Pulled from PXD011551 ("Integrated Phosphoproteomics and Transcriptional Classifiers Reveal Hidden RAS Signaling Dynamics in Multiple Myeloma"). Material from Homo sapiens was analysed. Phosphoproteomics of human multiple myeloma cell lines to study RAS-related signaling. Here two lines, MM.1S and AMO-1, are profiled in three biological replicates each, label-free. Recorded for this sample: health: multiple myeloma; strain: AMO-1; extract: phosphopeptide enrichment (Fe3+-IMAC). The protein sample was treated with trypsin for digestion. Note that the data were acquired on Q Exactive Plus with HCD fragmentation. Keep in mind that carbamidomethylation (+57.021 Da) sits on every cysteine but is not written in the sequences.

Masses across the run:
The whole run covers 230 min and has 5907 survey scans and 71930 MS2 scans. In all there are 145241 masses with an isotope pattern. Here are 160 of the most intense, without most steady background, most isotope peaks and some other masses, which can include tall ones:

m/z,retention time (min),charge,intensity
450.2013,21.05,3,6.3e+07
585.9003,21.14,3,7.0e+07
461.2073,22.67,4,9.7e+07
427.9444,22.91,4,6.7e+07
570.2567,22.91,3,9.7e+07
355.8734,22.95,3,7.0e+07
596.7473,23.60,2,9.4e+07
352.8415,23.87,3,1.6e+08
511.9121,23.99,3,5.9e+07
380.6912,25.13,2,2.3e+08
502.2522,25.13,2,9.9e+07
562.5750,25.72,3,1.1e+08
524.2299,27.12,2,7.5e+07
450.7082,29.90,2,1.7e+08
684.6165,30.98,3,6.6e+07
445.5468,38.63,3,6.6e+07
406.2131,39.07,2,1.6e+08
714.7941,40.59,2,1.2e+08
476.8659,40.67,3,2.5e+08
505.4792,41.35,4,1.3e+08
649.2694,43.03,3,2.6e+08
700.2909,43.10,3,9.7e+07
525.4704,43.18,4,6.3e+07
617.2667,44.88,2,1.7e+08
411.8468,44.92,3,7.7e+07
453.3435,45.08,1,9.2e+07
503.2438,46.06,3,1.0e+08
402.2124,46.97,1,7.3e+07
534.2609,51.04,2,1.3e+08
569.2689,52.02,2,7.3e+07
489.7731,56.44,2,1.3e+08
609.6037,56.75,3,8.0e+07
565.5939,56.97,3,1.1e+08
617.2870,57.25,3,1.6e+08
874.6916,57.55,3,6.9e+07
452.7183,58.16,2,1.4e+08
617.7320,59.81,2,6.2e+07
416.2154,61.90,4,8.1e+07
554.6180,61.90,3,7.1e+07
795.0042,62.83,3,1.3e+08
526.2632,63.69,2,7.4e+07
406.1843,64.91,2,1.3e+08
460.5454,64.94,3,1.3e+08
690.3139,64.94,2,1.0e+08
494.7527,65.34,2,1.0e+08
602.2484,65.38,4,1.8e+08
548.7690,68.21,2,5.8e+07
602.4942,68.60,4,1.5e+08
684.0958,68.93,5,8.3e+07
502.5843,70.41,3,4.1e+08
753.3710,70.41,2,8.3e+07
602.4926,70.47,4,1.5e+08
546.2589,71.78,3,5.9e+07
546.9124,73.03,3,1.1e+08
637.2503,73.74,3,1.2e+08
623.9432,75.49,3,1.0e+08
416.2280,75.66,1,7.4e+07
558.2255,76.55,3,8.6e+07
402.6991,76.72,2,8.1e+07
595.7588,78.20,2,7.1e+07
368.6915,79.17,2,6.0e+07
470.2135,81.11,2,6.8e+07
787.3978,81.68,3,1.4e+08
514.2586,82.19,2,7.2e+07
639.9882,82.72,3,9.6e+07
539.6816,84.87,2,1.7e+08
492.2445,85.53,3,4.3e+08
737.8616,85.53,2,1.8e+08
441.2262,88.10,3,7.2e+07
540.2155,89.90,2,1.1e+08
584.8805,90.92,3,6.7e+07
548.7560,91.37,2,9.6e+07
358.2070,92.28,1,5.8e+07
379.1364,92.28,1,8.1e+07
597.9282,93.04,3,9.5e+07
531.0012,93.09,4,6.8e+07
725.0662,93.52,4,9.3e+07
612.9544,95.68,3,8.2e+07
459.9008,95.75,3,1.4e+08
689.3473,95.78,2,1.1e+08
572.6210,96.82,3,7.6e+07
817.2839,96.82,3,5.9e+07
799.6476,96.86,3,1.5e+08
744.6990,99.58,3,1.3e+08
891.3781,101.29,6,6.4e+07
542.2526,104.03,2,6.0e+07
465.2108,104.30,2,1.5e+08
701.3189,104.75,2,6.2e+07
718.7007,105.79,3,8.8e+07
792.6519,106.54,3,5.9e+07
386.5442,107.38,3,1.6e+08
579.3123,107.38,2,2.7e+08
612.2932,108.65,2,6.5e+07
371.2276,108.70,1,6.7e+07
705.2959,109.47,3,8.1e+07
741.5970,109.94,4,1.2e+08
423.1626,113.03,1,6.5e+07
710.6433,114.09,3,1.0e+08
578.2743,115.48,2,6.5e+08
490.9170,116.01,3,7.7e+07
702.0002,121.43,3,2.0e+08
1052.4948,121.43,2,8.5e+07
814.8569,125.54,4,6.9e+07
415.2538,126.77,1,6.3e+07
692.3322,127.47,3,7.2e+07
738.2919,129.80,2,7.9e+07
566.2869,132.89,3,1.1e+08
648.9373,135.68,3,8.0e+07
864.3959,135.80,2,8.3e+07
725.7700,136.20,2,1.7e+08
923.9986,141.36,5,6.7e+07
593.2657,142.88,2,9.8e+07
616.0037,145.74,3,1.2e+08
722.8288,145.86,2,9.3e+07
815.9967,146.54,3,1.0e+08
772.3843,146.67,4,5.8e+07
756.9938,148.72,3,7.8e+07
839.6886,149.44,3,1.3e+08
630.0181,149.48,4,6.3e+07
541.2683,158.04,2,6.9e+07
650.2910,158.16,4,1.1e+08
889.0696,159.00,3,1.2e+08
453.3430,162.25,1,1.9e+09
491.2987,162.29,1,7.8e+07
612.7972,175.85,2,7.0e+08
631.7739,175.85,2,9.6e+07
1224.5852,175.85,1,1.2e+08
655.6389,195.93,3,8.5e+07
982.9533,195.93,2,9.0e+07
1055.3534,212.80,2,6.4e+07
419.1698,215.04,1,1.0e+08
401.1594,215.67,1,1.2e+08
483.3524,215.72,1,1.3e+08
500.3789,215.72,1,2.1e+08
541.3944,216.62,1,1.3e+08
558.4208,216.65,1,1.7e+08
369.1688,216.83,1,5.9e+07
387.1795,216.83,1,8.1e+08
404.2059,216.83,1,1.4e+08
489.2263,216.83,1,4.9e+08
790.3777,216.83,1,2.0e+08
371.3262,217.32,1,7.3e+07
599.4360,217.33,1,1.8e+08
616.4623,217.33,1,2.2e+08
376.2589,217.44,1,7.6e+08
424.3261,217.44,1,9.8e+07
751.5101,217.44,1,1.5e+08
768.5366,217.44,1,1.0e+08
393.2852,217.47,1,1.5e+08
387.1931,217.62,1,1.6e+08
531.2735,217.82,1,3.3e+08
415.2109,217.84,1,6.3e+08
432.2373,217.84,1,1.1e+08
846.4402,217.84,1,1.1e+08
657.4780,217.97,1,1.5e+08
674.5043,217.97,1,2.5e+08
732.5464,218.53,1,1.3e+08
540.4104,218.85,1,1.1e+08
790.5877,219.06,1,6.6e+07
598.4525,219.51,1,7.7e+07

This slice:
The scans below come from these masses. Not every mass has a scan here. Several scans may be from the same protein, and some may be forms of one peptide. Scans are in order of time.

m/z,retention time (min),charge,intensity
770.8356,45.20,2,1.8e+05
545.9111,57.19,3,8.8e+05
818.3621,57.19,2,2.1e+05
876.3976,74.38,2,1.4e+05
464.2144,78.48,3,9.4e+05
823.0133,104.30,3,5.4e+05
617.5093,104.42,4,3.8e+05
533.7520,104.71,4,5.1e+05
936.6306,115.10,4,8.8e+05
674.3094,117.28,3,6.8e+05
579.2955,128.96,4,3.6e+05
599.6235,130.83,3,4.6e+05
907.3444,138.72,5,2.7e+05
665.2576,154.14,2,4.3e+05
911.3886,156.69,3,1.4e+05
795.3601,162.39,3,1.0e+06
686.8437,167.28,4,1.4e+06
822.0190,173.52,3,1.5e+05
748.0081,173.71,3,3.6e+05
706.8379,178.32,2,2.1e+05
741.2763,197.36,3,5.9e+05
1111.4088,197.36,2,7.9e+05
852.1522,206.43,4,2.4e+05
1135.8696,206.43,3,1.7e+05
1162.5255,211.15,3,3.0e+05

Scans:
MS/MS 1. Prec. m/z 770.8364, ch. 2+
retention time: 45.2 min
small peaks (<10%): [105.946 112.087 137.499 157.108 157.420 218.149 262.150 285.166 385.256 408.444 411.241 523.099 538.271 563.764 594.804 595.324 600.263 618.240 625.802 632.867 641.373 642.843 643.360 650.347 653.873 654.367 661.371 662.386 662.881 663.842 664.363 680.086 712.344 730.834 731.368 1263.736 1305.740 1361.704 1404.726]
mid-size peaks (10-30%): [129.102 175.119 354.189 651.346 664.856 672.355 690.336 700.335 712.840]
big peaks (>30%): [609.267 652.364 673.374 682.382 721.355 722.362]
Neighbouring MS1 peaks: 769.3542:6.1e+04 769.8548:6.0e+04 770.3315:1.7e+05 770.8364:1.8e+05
Fragment annotation: nothing assigned
Putative peptide: unknown

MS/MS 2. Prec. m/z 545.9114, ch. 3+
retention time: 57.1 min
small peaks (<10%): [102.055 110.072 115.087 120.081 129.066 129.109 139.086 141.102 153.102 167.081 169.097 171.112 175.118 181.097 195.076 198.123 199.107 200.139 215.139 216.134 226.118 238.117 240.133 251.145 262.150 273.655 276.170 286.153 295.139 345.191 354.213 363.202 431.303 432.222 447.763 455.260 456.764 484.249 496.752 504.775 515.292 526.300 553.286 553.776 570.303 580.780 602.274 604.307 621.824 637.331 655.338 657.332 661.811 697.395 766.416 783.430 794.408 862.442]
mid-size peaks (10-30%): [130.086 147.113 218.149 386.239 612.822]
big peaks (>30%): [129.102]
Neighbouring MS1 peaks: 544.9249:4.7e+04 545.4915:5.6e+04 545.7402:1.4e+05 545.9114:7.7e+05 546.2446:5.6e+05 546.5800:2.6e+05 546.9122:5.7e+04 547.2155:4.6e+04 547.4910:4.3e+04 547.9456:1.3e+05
Fragment annotation: y(1)-H2O = 129.102 | y(4) = 386.239 | y(1) = 147.113 | y(1)-NH3 = 130.086 | y(2) = 218.149 | b(2) = 216.134 | y(6)-H3PO4 = 526.300 | b(2)-H2O = 198.123 | imm(F) = 120.081 | y(7)-H3PO4 = 655.338 | y(12)-H3PO4 2+ = 661.811 | y(10)-H3PO4 2+ = 504.775 | PAA internal = 240.133 | imm(E) = 102.055 | y(8)-H3PO4 = 783.430 | b(3)-H2O = 345.191 | b(4)-H3PO4 = 432.222 | y(2)-H2O = 200.139 | b(6)-H3PO4 = 657.332 | b(2)-NH3 = 199.107 | y(5)-H3PO4 = 455.260 | b(3) = 363.202 | PQK internal = 354.213
Putative peptide: SKFS(ph)PQKEAS(ph)PAAK (very strong, 99%)
Source protein: E3 ubiquitin-protein ligase RAD18 (RAD18, Q9NS91)

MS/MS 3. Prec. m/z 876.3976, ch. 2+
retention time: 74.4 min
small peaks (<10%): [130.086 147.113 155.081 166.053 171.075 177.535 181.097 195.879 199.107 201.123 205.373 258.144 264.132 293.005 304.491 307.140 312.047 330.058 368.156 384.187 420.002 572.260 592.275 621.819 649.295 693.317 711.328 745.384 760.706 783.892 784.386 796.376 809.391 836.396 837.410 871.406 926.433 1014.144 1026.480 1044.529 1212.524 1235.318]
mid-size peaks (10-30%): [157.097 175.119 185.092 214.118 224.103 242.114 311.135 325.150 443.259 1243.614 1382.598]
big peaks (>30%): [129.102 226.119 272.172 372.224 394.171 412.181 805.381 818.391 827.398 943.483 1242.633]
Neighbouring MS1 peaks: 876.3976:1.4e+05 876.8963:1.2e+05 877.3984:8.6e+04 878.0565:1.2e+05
Fragment annotation: y(3) = 372.224 | y(9) = 943.483 | y(12) = 1242.633 | y(1)-H2O = 129.102 | b(5)-H3PO4 = 412.181 | PQ internal = 226.119 | a(2) = 157.097 | a(3) = 214.118 | b(4)-H3PO4 = 311.135 | b(3) = 242.114 | y(4) = 443.259 | b(3)-H2O = 224.103 | b(2) = 185.092 | y(7) = 745.384 | y(1)-NH3 = 130.086 | SQAP internal = 384.187 | y(12) 2+ = 621.819 | TP-H2O internal = 181.097 | PG internal = 155.081 | y(1) = 147.113 | y(2)-NH3 = 258.144 | y(10) = 1044.529 | y(16)-H3PO4 2+ = 783.892 | b(8)-H3PO4 = 711.328 | TP internal = 199.107
Putative peptide: SPGS(ph)TPTTPTSSQAPQK (weak, 60%) / SPGST(ph)PTTPTSSQAPQK (very weak, 35%)
Source protein: Nuclear pore complex protein Nup214 (NUP214, P35658)

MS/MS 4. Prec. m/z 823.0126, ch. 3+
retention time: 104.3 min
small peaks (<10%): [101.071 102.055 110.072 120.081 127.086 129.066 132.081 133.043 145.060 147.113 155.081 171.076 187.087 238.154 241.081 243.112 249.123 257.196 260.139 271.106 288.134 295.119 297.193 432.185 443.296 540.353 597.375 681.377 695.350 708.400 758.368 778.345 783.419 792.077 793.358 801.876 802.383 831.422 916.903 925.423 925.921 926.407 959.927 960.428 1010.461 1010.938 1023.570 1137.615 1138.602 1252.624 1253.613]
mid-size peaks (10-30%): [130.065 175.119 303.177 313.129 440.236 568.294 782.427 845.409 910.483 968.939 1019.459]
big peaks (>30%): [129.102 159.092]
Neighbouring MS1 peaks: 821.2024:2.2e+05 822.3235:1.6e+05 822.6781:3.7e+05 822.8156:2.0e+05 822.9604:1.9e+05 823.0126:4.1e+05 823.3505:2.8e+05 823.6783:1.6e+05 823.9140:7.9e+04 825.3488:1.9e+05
Fragment annotation: imm(W) = 159.092 | y(4) = 568.294 | y(1) = 175.119 | y(17)-H3PO4 2+ = 968.939 | b(3)-H2O = 313.129 | y(6) = 782.427 | y(7) = 910.483 | y(3) = 440.236 | y(15)-H3PO4 2+ = 845.409 | y(18)-H3PO4 2+ = 1019.459 | y(2) = 303.177 | imm(Q) = 101.071 | y(5) = 681.377 | y(16)-H3PO4 2+ iso1 = 925.921 | y(9) = 1137.615 | imm(H) = 110.072 | y(13)-H3PO4 2+ = 758.368 | b(2) = 145.060 | y(16)-H3PO4 2+ = 925.423 | WT-CO internal = 260.139 | y(8) = 1023.570 | imm(C(cam)) = 133.043 | WT internal = 288.134 | y(11) 2+ = 695.350 | b(4) = 432.185
Putative peptide: GSWTSCSSGS(ph)HDNIQTIQHQR selected as M+1 (moderate, 75%) / GSWTSCSS(ph)GSHDNIQTIQHQR selected as M+1 (very weak, 20%) / GSWTSCS(ph)SGSHDNIQTIQHQR selected as M+1 (very weak, 5%)
Source protein: Rap guanine nucleotide exchange factor 2 (RAPGEF2, Q9Y4G8)

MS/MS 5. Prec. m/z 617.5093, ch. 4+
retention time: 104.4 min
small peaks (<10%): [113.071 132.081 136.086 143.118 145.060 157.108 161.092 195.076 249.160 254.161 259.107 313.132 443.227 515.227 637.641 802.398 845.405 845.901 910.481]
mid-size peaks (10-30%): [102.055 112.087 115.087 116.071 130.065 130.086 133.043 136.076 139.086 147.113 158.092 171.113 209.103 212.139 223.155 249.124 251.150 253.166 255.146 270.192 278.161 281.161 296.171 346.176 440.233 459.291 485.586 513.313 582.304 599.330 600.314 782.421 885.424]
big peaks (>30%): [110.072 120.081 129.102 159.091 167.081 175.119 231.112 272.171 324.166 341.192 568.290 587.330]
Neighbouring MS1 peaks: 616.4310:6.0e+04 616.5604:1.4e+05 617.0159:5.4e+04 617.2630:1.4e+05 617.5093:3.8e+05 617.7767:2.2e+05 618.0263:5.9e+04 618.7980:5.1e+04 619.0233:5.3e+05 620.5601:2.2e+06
Fragment annotation: y(1) = 175.119 | imm(W) = 159.091 | imm(H) = 110.072 | y(5) 2+ = 341.192 | y(4) = 568.290 | imm(R-NH3) = 112.087 | y(1)-NH3 = 158.092 | y(3) = 440.233 | y(6) = 782.421 | imm(C(cam)) = 133.043 | y(15)-H3PO4 2+ iso1 = 845.901 | b(3)-H2O = 313.132 | y(7) = 910.481 | b(2) = 145.060 | y(15)-H3PO4 2+ = 845.405 | y(1)-H2O = 157.108
Putative peptide: GSWTSCS(ph)SGSHDNIQTIQHQR selected as M+1 (very weak, 30%) / GSWTSCSS(ph)GSHDNIQTIQHQR selected as M+1 (very weak, 25%) / GSWTSCSSGS(ph)HDNIQTIQHQR selected as M+1 (very weak, 15%) / GSWT(ph)SCSSGSHDN(deam)IQTIQHQR (very weak, 10%)
Source protein: Rap guanine nucleotide exchange factor 2 (RAPGEF2, Q9Y4G8), if the peptide is right

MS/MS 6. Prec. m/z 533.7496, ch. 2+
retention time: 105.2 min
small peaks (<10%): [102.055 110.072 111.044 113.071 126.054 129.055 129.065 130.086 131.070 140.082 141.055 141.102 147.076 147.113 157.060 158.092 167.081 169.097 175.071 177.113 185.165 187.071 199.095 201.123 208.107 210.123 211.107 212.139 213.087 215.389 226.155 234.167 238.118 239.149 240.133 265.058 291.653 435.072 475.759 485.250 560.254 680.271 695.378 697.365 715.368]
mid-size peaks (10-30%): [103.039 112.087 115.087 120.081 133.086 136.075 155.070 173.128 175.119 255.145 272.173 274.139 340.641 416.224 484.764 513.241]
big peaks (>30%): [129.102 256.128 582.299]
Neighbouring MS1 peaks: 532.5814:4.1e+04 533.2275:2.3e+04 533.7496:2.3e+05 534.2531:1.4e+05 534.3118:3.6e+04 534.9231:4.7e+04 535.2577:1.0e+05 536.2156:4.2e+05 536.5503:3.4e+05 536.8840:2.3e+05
Fragment annotation: y(6)-H3PO4 = 582.299 | b(3)-H2O = 256.128 | y(6) 2+ = 340.641 | y(4) = 416.224 | y(1) = 175.119 | b(3) = 274.139 | imm(R-NH3) = 112.087 | prec-H3PO4 2+ = 484.764 | y(1)-NH3 = 158.092 | b(2) = 175.071 | y(5)-H3PO4 = 485.250 | PS(ph) internal = 265.058 | y(7)-H3PO4 = 695.378 | a(2) = 147.076 | y(6) = 680.271 | b(2)-H2O = 157.060 | y(6)-H3PO4 2+ = 291.653
Putative peptide: SSVLPS(ph)PSGR (very strong, 99%)
Source protein: Nuclear pore complex protein Nup214 (NUP214, P35658)

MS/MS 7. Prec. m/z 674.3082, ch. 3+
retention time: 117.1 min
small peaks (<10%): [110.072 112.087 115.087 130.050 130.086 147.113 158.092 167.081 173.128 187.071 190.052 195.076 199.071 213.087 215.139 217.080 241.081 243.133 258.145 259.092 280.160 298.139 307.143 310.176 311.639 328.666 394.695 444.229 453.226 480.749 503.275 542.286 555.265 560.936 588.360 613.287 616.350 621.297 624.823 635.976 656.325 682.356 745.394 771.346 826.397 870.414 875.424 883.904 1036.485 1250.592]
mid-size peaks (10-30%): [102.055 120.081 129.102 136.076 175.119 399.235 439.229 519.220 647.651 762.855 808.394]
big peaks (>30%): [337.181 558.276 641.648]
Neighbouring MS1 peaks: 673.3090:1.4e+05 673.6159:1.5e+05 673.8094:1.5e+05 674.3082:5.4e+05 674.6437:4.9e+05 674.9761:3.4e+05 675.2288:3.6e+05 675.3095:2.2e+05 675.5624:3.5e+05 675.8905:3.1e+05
Fragment annotation: prec-H3PO4 3+ = 641.648 | y(5) 2+ = 337.181 | y(9) 2+ = 558.276 | y(1) = 175.119 | imm(E) = 102.055 | y(14)-H3PO4 2+ = 762.855 | b(8)-H3PO4 = 808.394 | b(3) = 399.235 | b(12)-H3PO4 = 1250.592 | b(9)-H3PO4 2+ = 453.226 | y(4) 2+ = 280.160 | y(4)-NH3 = 542.286 | imm(R-NH3) = 112.087 | b(6) = 682.356 | b(2) = 243.133 | a(2) = 215.139 | y(6) 2+ = 394.695 | y(5)-NH3 2+ = 328.666 | y(5)-NH3 = 656.325 | b(10)-H3PO4 = 1036.485 | y(7) 2+ = 444.229 | y(11)-H3PO4 2+ = 621.297 | GE internal = 187.071 | y(1)-NH3 = 158.092
Putative peptide: IERPGEGS(ph)PMVDNPMRR (very strong, 99%)
Source protein: E3 ubiquitin-protein ligase UHRF1 (UHRF1, Q96T88)

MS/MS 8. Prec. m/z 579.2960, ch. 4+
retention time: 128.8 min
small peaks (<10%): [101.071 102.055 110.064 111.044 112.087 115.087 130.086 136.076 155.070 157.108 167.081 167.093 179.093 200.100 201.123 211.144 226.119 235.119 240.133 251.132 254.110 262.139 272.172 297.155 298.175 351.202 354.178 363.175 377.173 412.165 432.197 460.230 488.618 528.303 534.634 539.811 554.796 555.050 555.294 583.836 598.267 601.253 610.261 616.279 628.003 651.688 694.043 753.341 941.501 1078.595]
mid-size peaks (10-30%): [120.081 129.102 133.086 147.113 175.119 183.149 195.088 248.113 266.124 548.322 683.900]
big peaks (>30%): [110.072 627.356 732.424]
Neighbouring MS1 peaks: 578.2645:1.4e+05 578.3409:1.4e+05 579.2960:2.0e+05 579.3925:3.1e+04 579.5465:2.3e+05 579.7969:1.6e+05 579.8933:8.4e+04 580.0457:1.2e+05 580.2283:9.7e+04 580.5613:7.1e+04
Fragment annotation: imm(H) = 110.072 | y(15) 2+ = 732.424 | y(13) 2+ = 627.356 | y(11) 2+ = 548.322 | y(1) = 175.119 | PI-CO internal = 183.149 | b(2) = 195.088 | b(3) = 266.124 | y(14) 2+ = 683.900 | b(3)-H2O = 248.113 | b(4) = 363.175 | PQ internal = 226.119 | b(5)-H3PO4 = 432.197 | b(7)-H3PO4 = 616.279 | imm(R-NH3) = 112.087 | b(8)-H3PO4 2+ = 377.173 | y(15) 3+ = 488.618 | y(12) 2+ = 583.836 | prec-H3PO4 4+ = 554.796 | HP internal = 235.119 | PIS internal = 298.175 | b(8)-H3PO4 = 753.341 | imm(Q) = 101.071 | PI internal = 211.144 | b(12) 2+ = 610.261 | y(11)-NH3 2+ = 539.811 | b(12)-H2O 2+ = 601.253 | a(2) = 167.093 | IS internal = 201.123 | y(1)-H2O = 157.108 | APQ internal = 297.155
Putative peptide: HGAPS(ph)PSHPISAPQAAAAAALRR (strong, 90%) / HGAPSPS(ph)HPISAPQAAAAAALRR (very weak, 10%)
Source protein: Nuclear pore complex protein Nup214 (NUP214, P35658)

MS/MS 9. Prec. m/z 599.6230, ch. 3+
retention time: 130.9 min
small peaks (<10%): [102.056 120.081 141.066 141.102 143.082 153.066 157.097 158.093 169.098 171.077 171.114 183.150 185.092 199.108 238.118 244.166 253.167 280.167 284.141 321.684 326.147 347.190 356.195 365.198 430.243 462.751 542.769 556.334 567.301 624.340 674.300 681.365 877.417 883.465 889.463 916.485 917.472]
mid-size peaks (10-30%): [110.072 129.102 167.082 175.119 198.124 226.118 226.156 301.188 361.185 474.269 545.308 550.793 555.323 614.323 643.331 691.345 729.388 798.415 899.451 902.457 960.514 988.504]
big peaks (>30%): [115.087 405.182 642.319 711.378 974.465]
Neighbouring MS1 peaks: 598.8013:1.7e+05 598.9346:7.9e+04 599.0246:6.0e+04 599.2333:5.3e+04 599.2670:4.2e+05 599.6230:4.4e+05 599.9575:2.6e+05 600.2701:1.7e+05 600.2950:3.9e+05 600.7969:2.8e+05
Fragment annotation: b(7)-H2O = 711.378 | y(7) 2+ = 405.182 | y(1) = 175.119 | a(10) = 960.514 | y(6)-H3PO4 = 614.323 | b(5) = 555.323 | b(9)-H2O = 899.451 | y(3) = 361.185 | b(10) = 988.504 | b(8)-H2O = 798.415 | b(7) = 729.388 | y(4) = 474.269 | y(5) = 545.308 | b(7) 2+ = 365.198 | AP internal = 169.098 | b(7)-H2O 2+ = 356.195 | b(2)-NH3 = 253.167 | b(9) = 917.472 | b(6)-H2O = 624.340 | imm(E) = 102.056 | GL internal = 171.114 | y(9)-H3PO4 = 883.465 | b(6) 2+ = 321.684 | AP-CO internal = 141.102 | y(1)-NH3 = 158.093
Putative peptide: LRGLDSSSTAPS(ph)ALGER (very strong, 99%)
Source protein: Period circadian protein homolog 1 (PER1, O15534)

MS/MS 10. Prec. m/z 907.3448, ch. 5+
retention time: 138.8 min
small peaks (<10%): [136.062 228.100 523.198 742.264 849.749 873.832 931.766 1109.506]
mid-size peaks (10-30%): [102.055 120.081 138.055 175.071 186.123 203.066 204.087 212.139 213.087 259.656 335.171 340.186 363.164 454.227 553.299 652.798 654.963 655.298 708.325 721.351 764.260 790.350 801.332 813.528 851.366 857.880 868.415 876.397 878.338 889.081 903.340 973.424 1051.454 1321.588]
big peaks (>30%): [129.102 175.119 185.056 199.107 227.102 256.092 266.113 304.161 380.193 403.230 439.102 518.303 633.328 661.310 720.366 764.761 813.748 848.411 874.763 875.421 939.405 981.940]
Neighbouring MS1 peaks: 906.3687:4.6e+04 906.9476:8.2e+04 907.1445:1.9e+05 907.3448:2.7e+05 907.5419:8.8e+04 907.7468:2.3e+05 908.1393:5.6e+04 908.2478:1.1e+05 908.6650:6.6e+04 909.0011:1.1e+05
Fragment annotation: nothing assigned
Putative peptide: unassigned

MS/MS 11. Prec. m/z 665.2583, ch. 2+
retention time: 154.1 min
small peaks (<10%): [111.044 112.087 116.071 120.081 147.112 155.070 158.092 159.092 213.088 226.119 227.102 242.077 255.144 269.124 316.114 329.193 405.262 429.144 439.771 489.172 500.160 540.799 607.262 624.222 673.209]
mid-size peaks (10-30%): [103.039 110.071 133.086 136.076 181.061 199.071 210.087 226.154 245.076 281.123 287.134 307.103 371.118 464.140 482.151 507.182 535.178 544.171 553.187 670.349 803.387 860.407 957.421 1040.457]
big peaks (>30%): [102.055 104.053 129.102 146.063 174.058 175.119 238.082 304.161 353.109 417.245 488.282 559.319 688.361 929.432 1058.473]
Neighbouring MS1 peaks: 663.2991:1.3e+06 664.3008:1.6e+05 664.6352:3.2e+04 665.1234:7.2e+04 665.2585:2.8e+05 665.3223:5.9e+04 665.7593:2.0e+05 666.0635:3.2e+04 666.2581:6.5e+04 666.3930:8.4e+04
Fragment annotation: y(4) = 488.282 | y(1) = 175.119 | y(5) = 559.319 | y(2) = 304.161 | y(3) = 417.245 | a(1) = 146.063 | y(6) = 688.361 | imm(E) = 102.055 | imm(M) = 104.053 | b(1) = 174.058 | y(10)-H3PO4 = 1058.473 | y(9)-H3PO4 = 929.432 | y(6)-H2O = 670.349 | y(8) = 860.407 | y(7) = 803.387 | b(5)-H3PO4 = 544.171 | y(2)-NH3 = 287.134 | DE internal = 245.076 | b(4)-H3PO4 = 429.144 | b(6)-H3PO4 = 673.209 | y(1)-NH3 = 158.092 | imm(R-NH3) = 112.087 | DEA internal = 316.114
Putative peptide: (ac)-MES(ph)GDEAAIER (very strong, 99%)
Source protein: Ribonuclease H2 subunit C (RNASEH2C, Q8TDP1)

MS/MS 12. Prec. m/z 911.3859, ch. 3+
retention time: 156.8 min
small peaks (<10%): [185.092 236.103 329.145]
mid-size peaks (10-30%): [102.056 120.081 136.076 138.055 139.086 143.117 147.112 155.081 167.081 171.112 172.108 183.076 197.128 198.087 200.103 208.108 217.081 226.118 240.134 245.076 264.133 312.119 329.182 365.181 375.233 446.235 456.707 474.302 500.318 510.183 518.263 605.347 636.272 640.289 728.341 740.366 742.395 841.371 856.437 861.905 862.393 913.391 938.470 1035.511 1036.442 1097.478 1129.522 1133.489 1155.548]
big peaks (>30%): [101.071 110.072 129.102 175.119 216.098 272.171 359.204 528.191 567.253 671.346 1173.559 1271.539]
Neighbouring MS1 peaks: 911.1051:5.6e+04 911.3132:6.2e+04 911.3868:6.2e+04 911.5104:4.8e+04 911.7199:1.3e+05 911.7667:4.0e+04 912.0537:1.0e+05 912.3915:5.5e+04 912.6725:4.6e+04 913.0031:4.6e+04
Fragment annotation: y(10) 2+ = 567.253 | y(6) = 671.346 | y(2) = 272.171 | y(1) = 175.119 | y(3) = 359.204 | b(5)-NH3 = 528.191 | a(1) = 101.071 | SQ internal = 216.098 | y(4) = 446.235 | y(9) = 1036.442 | imm(E) = 102.056 | y(10) = 1133.489 | b(9)-NH3 = 913.391 | b(2) = 200.103 | y(10)-H3PO4 = 1035.511 | y(10)-H3PO4 2+ = 518.263 | PQ internal = 226.118 | a(2) = 172.108 | SP-H2O internal = 167.081 | b(8)-H2O = 841.371 | b(6)-H2O = 640.289 | SQ-H2O internal = 198.087 | DT internal = 217.081 | y(9)-H3PO4 = 938.470 | b(2)-NH3 = 183.076 | ED internal = 245.076 | b(3)-NH3 = 312.119 | SQL internal = 329.182 | y(7)-H3PO4 = 740.366 | b(3) = 329.145 | SP internal = 185.092
Putative peptide: QAEDTISNASSQLSS(ph)PPTS(ph)PQSSPR (weak, 40%) / QAEDTISNASSQLS(ph)SPPTS(ph)PQSSPR (very weak, 20%) / QAEDTISNASS(ph)QLSSPPTS(ph)PQSSPR (very weak, 10%) / QAEDTISNAS(ph)SQLSSPPTS(ph)PQSSPR (very weak, 5%)
Source protein: Rap guanine nucleotide exchange factor 2 (RAPGEF2, Q9Y4G8), if the peptide is right

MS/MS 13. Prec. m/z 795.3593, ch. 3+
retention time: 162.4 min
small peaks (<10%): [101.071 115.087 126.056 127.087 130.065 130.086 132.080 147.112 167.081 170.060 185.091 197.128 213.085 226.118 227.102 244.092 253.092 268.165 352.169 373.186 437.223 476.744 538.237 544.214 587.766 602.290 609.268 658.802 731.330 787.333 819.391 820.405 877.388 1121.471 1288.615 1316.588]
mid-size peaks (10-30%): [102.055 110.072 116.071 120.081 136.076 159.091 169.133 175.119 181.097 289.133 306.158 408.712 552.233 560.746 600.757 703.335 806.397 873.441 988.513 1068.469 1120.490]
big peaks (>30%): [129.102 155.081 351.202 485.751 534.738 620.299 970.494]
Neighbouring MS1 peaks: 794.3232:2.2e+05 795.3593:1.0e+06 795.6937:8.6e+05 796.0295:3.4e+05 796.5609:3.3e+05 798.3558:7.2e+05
Fragment annotation: y(6) = 620.299 | y(10)-H3PO4 = 970.494 | y(10)-H3PO4 2+ = 485.751 | PVPG internal = 351.202 | y(10) 2+ = 534.738 | PG internal = 155.081 | imm(W) = 159.091 | y(7)-H3PO4 = 703.335 | y(10) = 1068.469 | PV-CO internal = 169.133 | imm(F) = 120.081 | b(8) 2+ = 560.746 | a(2) = 306.158 | imm(Y) = 136.076 | b(8) = 1120.490 | b(8)-NH3 2+ = 552.233 | imm(H) = 110.072 | y(1) = 175.119 | y(9)-H3PO4 = 873.441 | y(8)-H3PO4 2+ = 408.712 | b(9)-NH3 2+ = 600.757 | b(10) = 1316.588 | y(9)-H3PO4 2+ = 437.223 | DHYQ internal = 544.214 | DP internal = 213.085 | DH internal = 253.092 | y(6)-H2O = 602.290 | QD internal = 244.092 | PGI internal = 268.165 | y(7)-H3PO4 2+ = 352.169 | PS internal = 185.091 | PG-CO internal = 127.087 | imm(Q) = 101.071 | PS-H2O internal = 167.081 | b(9) 2+ = 609.268 | PV internal = 197.128 | b(6) = 877.388 | b(10) 2+ = 658.802 | a(10) = 1288.615
Putative peptide: WFKDHYQDPVPGIT(ph)PSSSSR (strong, 90%)
Source protein: Transcription elongation factor SPT6 (SUPT6H, Q7KZ85)

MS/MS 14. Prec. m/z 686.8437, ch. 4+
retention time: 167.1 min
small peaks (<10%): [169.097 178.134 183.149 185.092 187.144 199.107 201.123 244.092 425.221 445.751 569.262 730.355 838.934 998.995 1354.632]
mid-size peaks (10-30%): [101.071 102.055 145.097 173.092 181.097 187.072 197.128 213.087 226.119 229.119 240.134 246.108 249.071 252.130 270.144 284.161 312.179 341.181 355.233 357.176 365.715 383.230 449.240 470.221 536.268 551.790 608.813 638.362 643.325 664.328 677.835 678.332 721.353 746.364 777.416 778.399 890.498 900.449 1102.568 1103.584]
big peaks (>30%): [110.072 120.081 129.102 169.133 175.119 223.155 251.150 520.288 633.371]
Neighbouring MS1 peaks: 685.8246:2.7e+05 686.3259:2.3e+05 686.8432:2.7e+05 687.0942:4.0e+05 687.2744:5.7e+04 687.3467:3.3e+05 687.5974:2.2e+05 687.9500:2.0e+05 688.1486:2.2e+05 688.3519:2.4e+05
Fragment annotation: b(6) = 633.371 | b(2) = 251.150 | a(2) = 223.155 | PV-CO internal = 169.133 | imm(H) = 110.072 | b(5) = 520.288 | y(1) = 175.119 | y(5) = 664.328 | y(4) = 536.268 | y(9) = 1102.568 | PV internal = 197.128 | y(2) = 312.179 | imm(Q) = 101.071 | PTA internal = 270.144 | PT-H2O internal = 181.097 | b(7) 2+ = 365.715 | y(6) = 777.416 | PVSG internal = 341.181 | y(9) 2+ = 551.790 | y(7) = 890.498 | PD internal = 213.087 | IPTA internal = 383.230 | y(11)-H3PO4 2+ = 643.325 | DL internal = 229.119 | PVS internal = 284.161 | y(10) 2+ = 608.813 | LLQ internal = 355.233 | TA internal = 173.092 | y(3) = 449.240 | SGT internal = 246.108 | TA-CO internal = 145.097 | PD-CO internal = 185.092 | LS internal = 201.123 | y(7) 2+ = 445.751 | y(13)-H3PO4 2+ = 730.355 | PT internal = 199.107
Putative peptide: HIPTALPVSGTLSSS(ph)NPDLLQSHHR (moderate, 65%) / HIPTALPVSGTLS(ph)SSNPDLLQSHHR (very weak, 20%) / HIPTALPVSGTLSS(ph)SNPDLLQSHHR (very weak, 10%)
Source protein: Rap guanine nucleotide exchange factor 2 (RAPGEF2, Q9Y4G8)

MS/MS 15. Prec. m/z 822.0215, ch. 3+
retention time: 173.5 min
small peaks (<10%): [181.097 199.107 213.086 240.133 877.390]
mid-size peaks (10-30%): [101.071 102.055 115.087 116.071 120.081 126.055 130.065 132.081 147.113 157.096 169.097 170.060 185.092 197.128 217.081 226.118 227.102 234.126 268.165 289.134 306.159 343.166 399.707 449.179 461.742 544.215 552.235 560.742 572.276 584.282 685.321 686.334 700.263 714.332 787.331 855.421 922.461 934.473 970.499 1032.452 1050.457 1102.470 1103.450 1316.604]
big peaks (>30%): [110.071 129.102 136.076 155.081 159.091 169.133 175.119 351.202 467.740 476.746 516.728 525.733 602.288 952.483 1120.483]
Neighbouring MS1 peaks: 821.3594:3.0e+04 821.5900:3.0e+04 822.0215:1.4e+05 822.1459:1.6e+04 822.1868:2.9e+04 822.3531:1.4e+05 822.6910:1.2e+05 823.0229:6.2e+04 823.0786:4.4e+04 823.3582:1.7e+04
Fragment annotation: y(6)-H3PO4 = 602.288 | PVPG internal = 351.202 | y(10)-H3PO4 2+ = 525.733 | imm(W) = 159.091 | imm(Y) = 136.076 | imm(H) = 110.071 | y(1) = 175.119 | b(8) = 1120.483 | y(10)-H3PO4 = 1050.457 | imm(F) = 120.081 | b(10) = 1316.604 | a(2) = 306.159 | y(6) = 700.263 | b(8) 2+ = 560.742 | imm(Q) = 101.071 | PGIT(ph) internal = 449.179 | DHYQ internal = 544.215 | a(5) = 686.334 | b(8)-NH3 2+ = 552.235 | PGI internal = 268.165 | b(5) = 714.332 | b(8)-H2O = 1102.470 | b(8)-NH3 = 1103.450 | b(6) = 877.390
Putative peptide: WFKDHYQDPVPGIT(ph)PS(ph)SSSR (very weak, 25%) / WFKDHYQDPVPGIT(ph)PSSSS(ph)R (very weak, 25%) / WFKDHYQDPVPGIT(ph)PSS(ph)SSR (very weak, 20%) / WFKDHYQDPVPGIT(ph)PSSS(ph)SR (very weak, 15%)
Source protein: Transcription elongation factor SPT6 (SUPT6H, Q7KZ85)

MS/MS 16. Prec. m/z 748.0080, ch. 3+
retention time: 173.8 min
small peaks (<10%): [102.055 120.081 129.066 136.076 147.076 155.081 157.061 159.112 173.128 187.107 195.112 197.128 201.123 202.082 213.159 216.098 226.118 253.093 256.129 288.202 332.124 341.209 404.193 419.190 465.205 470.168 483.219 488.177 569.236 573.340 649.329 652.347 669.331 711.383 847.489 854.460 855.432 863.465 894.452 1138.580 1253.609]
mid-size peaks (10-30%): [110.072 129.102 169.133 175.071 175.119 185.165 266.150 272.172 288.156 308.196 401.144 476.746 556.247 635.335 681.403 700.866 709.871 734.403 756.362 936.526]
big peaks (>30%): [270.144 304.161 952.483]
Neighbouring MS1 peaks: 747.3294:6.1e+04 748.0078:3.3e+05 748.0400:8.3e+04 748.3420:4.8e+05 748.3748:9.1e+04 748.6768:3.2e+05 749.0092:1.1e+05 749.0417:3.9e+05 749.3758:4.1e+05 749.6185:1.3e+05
Fragment annotation: y(8) = 952.483 | b(3)-H2O = 270.144 | y(2) = 304.161 | y(6) = 756.362 | b(3) = 288.156 | y(1) = 175.119 | y(8) 2+ = 476.746 | VP-CO internal = 169.133 | imm(H) = 110.072 | y(4) = 556.247 | b(2) = 175.071 | IV-CO internal = 185.165 | b(2)-H2O = 157.061 | SN internal = 202.082 | imm(F) = 120.081 | a(2) = 147.076 | VS internal = 187.107 | imm(E) = 102.055 | y(10) = 1138.580 | y(7) = 855.432 | y(5) = 669.331 | HD internal = 253.093 | VP internal = 197.128 | SI-CO internal = 173.128 | SI internal = 201.123 | y(3) = 419.190 | VS-CO internal = 159.112 | PVSLHD internal = 649.329 | IV internal = 213.159 | y(11) = 1253.609
Putative peptide: SSIVSNS(ph)SFDSVPVSLHDER (very weak, 35%) / SSIVSNSS(ph)FDSVPVSLHDER (very weak, 30%) / SSIVS(ph)NSSFDSVPVSLHDER (very weak, 30%)
Source protein: Rap guanine nucleotide exchange factor 2 (RAPGEF2, Q9Y4G8)

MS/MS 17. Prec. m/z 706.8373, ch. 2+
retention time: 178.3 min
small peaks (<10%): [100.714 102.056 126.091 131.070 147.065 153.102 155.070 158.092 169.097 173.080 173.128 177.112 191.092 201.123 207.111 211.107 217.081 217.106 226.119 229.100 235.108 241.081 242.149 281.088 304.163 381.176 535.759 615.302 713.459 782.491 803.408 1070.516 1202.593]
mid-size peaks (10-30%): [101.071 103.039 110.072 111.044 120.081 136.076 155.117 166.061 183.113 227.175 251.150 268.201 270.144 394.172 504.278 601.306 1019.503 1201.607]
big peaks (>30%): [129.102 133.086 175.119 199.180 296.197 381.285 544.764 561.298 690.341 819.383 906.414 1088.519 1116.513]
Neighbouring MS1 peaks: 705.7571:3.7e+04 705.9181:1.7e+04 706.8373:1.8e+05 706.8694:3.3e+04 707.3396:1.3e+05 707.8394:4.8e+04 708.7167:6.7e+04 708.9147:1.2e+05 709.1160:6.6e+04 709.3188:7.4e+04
Fragment annotation: y(8) = 906.414 | a(2) = 199.180 | b(3)-H3PO4 = 296.197 | y(1) = 175.119 | y(5) = 561.298 | y(10)-H3PO4 = 1088.519 | y(6) = 690.341 | y(10)-H3PO4 2+ = 544.764 | y(7) = 819.383 | b(2) = 227.175 | y(9) = 1019.503 | y(11)-H3PO4 = 1201.607 | LS-H2O internal = 183.113 | b(3) = 394.172 | y(11)-H3PO4 2+ = 601.306 | y(4) = 504.278 | LS-CO internal = 173.128 | imm(E) = 102.056 | y(2) = 304.163 | LS internal = 201.123 | y(1)-NH3 = 158.092 | SE internal = 217.081 | LS(ph) internal = 281.088
Putative peptide: ILS(ph)LSEEGSLER (very strong, 99%)
Source protein: Rap guanine nucleotide exchange factor 2 (RAPGEF2, Q9Y4G8)

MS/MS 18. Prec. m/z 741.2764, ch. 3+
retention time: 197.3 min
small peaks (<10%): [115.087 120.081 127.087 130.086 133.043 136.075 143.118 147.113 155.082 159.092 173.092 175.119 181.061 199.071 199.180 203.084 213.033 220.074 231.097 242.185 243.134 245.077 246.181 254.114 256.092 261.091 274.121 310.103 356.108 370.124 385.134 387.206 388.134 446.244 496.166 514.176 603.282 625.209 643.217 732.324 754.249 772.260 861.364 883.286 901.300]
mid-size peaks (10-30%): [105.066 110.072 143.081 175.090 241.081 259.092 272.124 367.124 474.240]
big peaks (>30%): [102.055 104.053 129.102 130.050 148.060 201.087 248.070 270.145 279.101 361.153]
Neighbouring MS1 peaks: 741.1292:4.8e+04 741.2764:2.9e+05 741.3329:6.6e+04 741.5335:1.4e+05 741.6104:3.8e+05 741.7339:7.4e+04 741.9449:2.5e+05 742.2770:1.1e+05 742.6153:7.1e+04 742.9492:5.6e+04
Fragment annotation: y(1) = 148.060 | imm(E) = 102.055 | b(3) = 361.153 | b(2) = 248.070 | imm(M) = 104.053 | y(1)-H2O = 130.050 | EA internal = 201.087 | y(2) = 279.101 | EAA internal = 272.124 | EE-H2O internal = 241.081 | EE internal = 259.092 | b(4) = 474.240 | AM-CO internal = 175.090 | AA internal = 143.081 | b(5) = 603.282 | AM internal = 203.084 | EA-CO internal = 173.092 | EEE-H2O internal = 370.124 | EEE internal = 388.134 | EE-CO internal = 231.097 | b(6) = 732.324 | AA-CO internal = 115.087 | a(2) = 220.074 | LE internal = 243.134 | CL internal = 274.121 | imm(C(cam)) = 133.043 | EAA-H2O internal = 254.114 | b(7) = 861.364 | a(4) = 446.244 | CLL internal = 387.206 | y(2)-H2O = 261.091
Putative peptide: SCLLEEEEES(ph)GEEAAEAME (strong, 90%)
Source protein: Ribonuclease P/MRP protein subunit POP5 (POP5, Q969H6)

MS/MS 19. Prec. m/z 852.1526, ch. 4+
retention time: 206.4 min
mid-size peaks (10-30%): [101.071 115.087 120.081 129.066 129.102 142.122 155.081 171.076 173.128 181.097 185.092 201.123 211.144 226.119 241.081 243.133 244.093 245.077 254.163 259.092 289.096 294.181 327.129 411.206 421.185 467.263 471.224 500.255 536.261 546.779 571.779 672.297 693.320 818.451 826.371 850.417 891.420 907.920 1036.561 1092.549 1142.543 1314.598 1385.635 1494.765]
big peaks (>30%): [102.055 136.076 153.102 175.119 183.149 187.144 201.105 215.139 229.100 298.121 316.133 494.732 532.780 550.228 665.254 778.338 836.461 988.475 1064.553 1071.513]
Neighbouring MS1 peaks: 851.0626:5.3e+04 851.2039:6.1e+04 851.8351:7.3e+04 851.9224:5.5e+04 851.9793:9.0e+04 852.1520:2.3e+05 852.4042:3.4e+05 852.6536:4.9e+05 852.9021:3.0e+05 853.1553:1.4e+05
Fragment annotation: y(8) = 988.475 | y(6) = 778.338 | y(5) = 665.254 | y(1) = 175.119 | b(10) = 1064.553 | PM internal = 229.100 | y(4) = 550.228 | PL-CO internal = 183.149 | SPM internal = 316.133 | b(8) = 836.461 | PM-CO internal = 201.105 | SPM-H2O internal = 298.121 | b(2) = 215.139 | a(2) = 187.144 | imm(E) = 102.055 | b(10) 2+ = 532.780 | y(9)-H3PO4 = 1071.513 | PL internal = 211.144 | y(12)-H3PO4 = 1314.598 | y(7) = 891.420 | y(10)-H3PO4 = 1142.543 | y(9)-H3PO4 2+ = 536.261 | y(3) = 421.185 | y(13)-H3PO4 = 1385.635 | b(8)-H2O = 818.451 | DE internal = 245.077 | AGD internal = 244.093 | a(10) = 1036.561 | AG-CO internal = 101.071 | IE internal = 243.133 | SI internal = 201.123 | y(10)-H3PO4 2+ = 571.779 | PR internal = 254.163 | b(3)-H2O = 294.181 | b(9) 2+ = 467.263 | b(14) = 1494.765 | y(13)-H3PO4 2+ = 693.320 | SI-CO internal = 173.128 | PS internal = 185.092 | PMIE internal = 471.224 | PMSIA internal = 500.255 | AG internal = 129.066
Putative peptide: LTPRPSPSPMIESTPMSIAGDAT(ph)PLLDEMDR (very strong, 99%)
Source protein: Transcription elongation factor SPT6 (SUPT6H, Q7KZ85)

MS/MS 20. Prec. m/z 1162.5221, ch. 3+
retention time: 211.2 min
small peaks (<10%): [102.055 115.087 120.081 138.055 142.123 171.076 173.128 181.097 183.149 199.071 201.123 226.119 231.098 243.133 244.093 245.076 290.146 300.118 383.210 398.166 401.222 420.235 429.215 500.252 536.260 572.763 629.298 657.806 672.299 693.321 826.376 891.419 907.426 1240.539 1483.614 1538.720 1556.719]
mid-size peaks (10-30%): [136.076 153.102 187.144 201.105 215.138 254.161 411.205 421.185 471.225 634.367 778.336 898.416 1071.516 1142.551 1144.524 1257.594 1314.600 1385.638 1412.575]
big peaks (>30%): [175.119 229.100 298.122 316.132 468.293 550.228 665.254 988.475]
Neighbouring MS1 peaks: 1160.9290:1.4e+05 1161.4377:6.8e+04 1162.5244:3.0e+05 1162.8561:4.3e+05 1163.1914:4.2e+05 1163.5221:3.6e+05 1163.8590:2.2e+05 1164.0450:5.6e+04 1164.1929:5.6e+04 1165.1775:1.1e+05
Compared with scan 19, this peptide measures about 79.96 Da heavier. Recurring here: scan 19's b(2), y(1), y(3), y(4), y(5), y(6), y(7) and y(8). Shifted by that mass, divided by the ion's charge: scan 19's b(10) to 1144.524, b(10) 2+ to 572.763.
Fragment annotation: y(8) = 988.475 | SPM-H2O internal = 298.122 | y(1) = 175.119 | y(5) = 665.254 | PM internal = 229.100 | y(4) = 550.228 | SPM internal = 316.132 | b(4) = 468.293 | b(6)-H3PO4 = 634.367 | PM-CO internal = 201.105 | y(12)-H3PO4 = 1314.600 | y(13)-H3PO4 = 1385.638 | y(10)-H3PO4 = 1142.551 | y(6) = 778.336 | PR internal = 254.161 | y(9)-H3PO4 = 1071.516 | b(8)-H2O = 898.416 | a(2) = 187.144 | b(11) = 1257.594 | y(3) = 421.185 | b(2) = 215.138 | b(10) = 1144.524 | y(12) = 1412.575 | PMIE internal = 471.225 | y(13)-H3PO4 2+ = 693.321 | DE internal = 245.076 | b(14)-H2O = 1556.719 | y(13) = 1483.614 | SI internal = 201.123 | imm(E) = 102.055 | y(2) = 290.146 | SPMI internal = 429.215 | PMSIA internal = 500.252 | y(7) = 891.419 | IE internal = 243.133 | y(12)-H3PO4 2+ = 657.806 | y(9)-H3PO4 2+ = 536.260 | b(10) 2+ = 572.763 | y(17)-H3PO4 2+ = 907.426 | SI-CO internal = 173.128 | AGD internal = 244.093
Putative peptide: LTPRPS(ph)PSPMIESTPMSIAGDAT(ph)PLLDEMDR (strong, 85%) / LTPRPSPS(ph)PMIESTPMSIAGDAT(ph)PLLDEMDR (very weak, 10%)
Source protein: Transcription elongation factor SPT6 (SUPT6H, Q7KZ85)

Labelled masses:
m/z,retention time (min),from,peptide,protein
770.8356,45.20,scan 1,unassigned,-
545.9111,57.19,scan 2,SKFS(ph)PQKEAS(ph)PAAK,RAD18
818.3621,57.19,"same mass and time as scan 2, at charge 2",SKFS(ph)PQKEAS(ph)PAAK,RAD18
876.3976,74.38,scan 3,SPGS(ph)TPTTPTSSQAPQK (site uncertain),NUP214
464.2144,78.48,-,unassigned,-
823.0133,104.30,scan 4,GSWTSCSSGS(ph)HDNIQTIQHQR selected as M+1 (site uncertain),RAPGEF2
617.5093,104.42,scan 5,GSWTSCS(ph)SGSHDNIQTIQHQR selected as M+1 (only a guess),"RAPGEF2, if the peptide is right"
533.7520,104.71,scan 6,SSVLPS(ph)PSGR,NUP214
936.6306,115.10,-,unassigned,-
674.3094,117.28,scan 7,IERPGEGS(ph)PMVDNPMRR,UHRF1
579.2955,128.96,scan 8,HGAPS(ph)PSHPISAPQAAAAAALRR (site uncertain),NUP214
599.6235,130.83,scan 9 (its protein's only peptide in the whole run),LRGLDSSSTAPS(ph)ALGER,PER1 (rests on one peptide)
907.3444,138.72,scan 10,unassigned,-
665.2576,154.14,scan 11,(ac)-MES(ph)GDEAAIER,RNASEH2C
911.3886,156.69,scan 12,QAEDTISNASSQLSS(ph)PPTS(ph)PQSSPR (only a guess),"RAPGEF2, if the peptide is right"
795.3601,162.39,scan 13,WFKDHYQDPVPGIT(ph)PSSSSR,SUPT6H
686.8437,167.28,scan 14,HIPTALPVSGTLSSS(ph)NPDLLQSHHR (site uncertain),RAPGEF2
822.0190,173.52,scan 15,WFKDHYQDPVPGIT(ph)PS(ph)SSSR (site uncertain),SUPT6H
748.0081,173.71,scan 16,SSIVSNS(ph)SFDSVPVSLHDER (site uncertain),RAPGEF2
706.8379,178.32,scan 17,ILS(ph)LSEEGSLER,RAPGEF2
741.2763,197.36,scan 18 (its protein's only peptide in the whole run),SCLLEEEEES(ph)GEEAAEAME,POP5 (rests on one peptide)
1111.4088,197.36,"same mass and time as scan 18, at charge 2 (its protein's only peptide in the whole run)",SCLLEEEEES(ph)GEEAAEAME,POP5 (rests on one peptide)
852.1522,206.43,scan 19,LTPRPSPSPMIESTPMSIAGDAT(ph)PLLDEMDR,SUPT6H
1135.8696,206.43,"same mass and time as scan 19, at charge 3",LTPRPSPSPMIESTPMSIAGDAT(ph)PLLDEMDR,SUPT6H
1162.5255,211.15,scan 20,LTPRPS(ph)PSPMIESTPMSIAGDAT(ph)PLLDEMDR (site uncertain),SUPT6H

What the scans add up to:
- Scans 3, 6 and 8: 3 peptides of Nuclear pore complex protein Nup214 (NUP214, P35658). These scans cover residues 430-446, 641-650 and 1077-1099 of its 2090 residues.
- Scans 4, 14, 16 and 17: 4 peptides of Rap guanine nucleotide exchange factor 2 (RAPGEF2, Q9Y4G8). These scans cover residues 571-595, 1087-1098, 1152-1171 and 1247-1267 of its 1499 residues. Scans 5 and 12 may belong here too.
- Scans 13, 15, 19 and 20: 2 peptides of Transcription elongation factor SPT6 (SUPT6H, Q7KZ85). These scans cover residues 1510-1529 and 1696-1726 of its 1726 residues.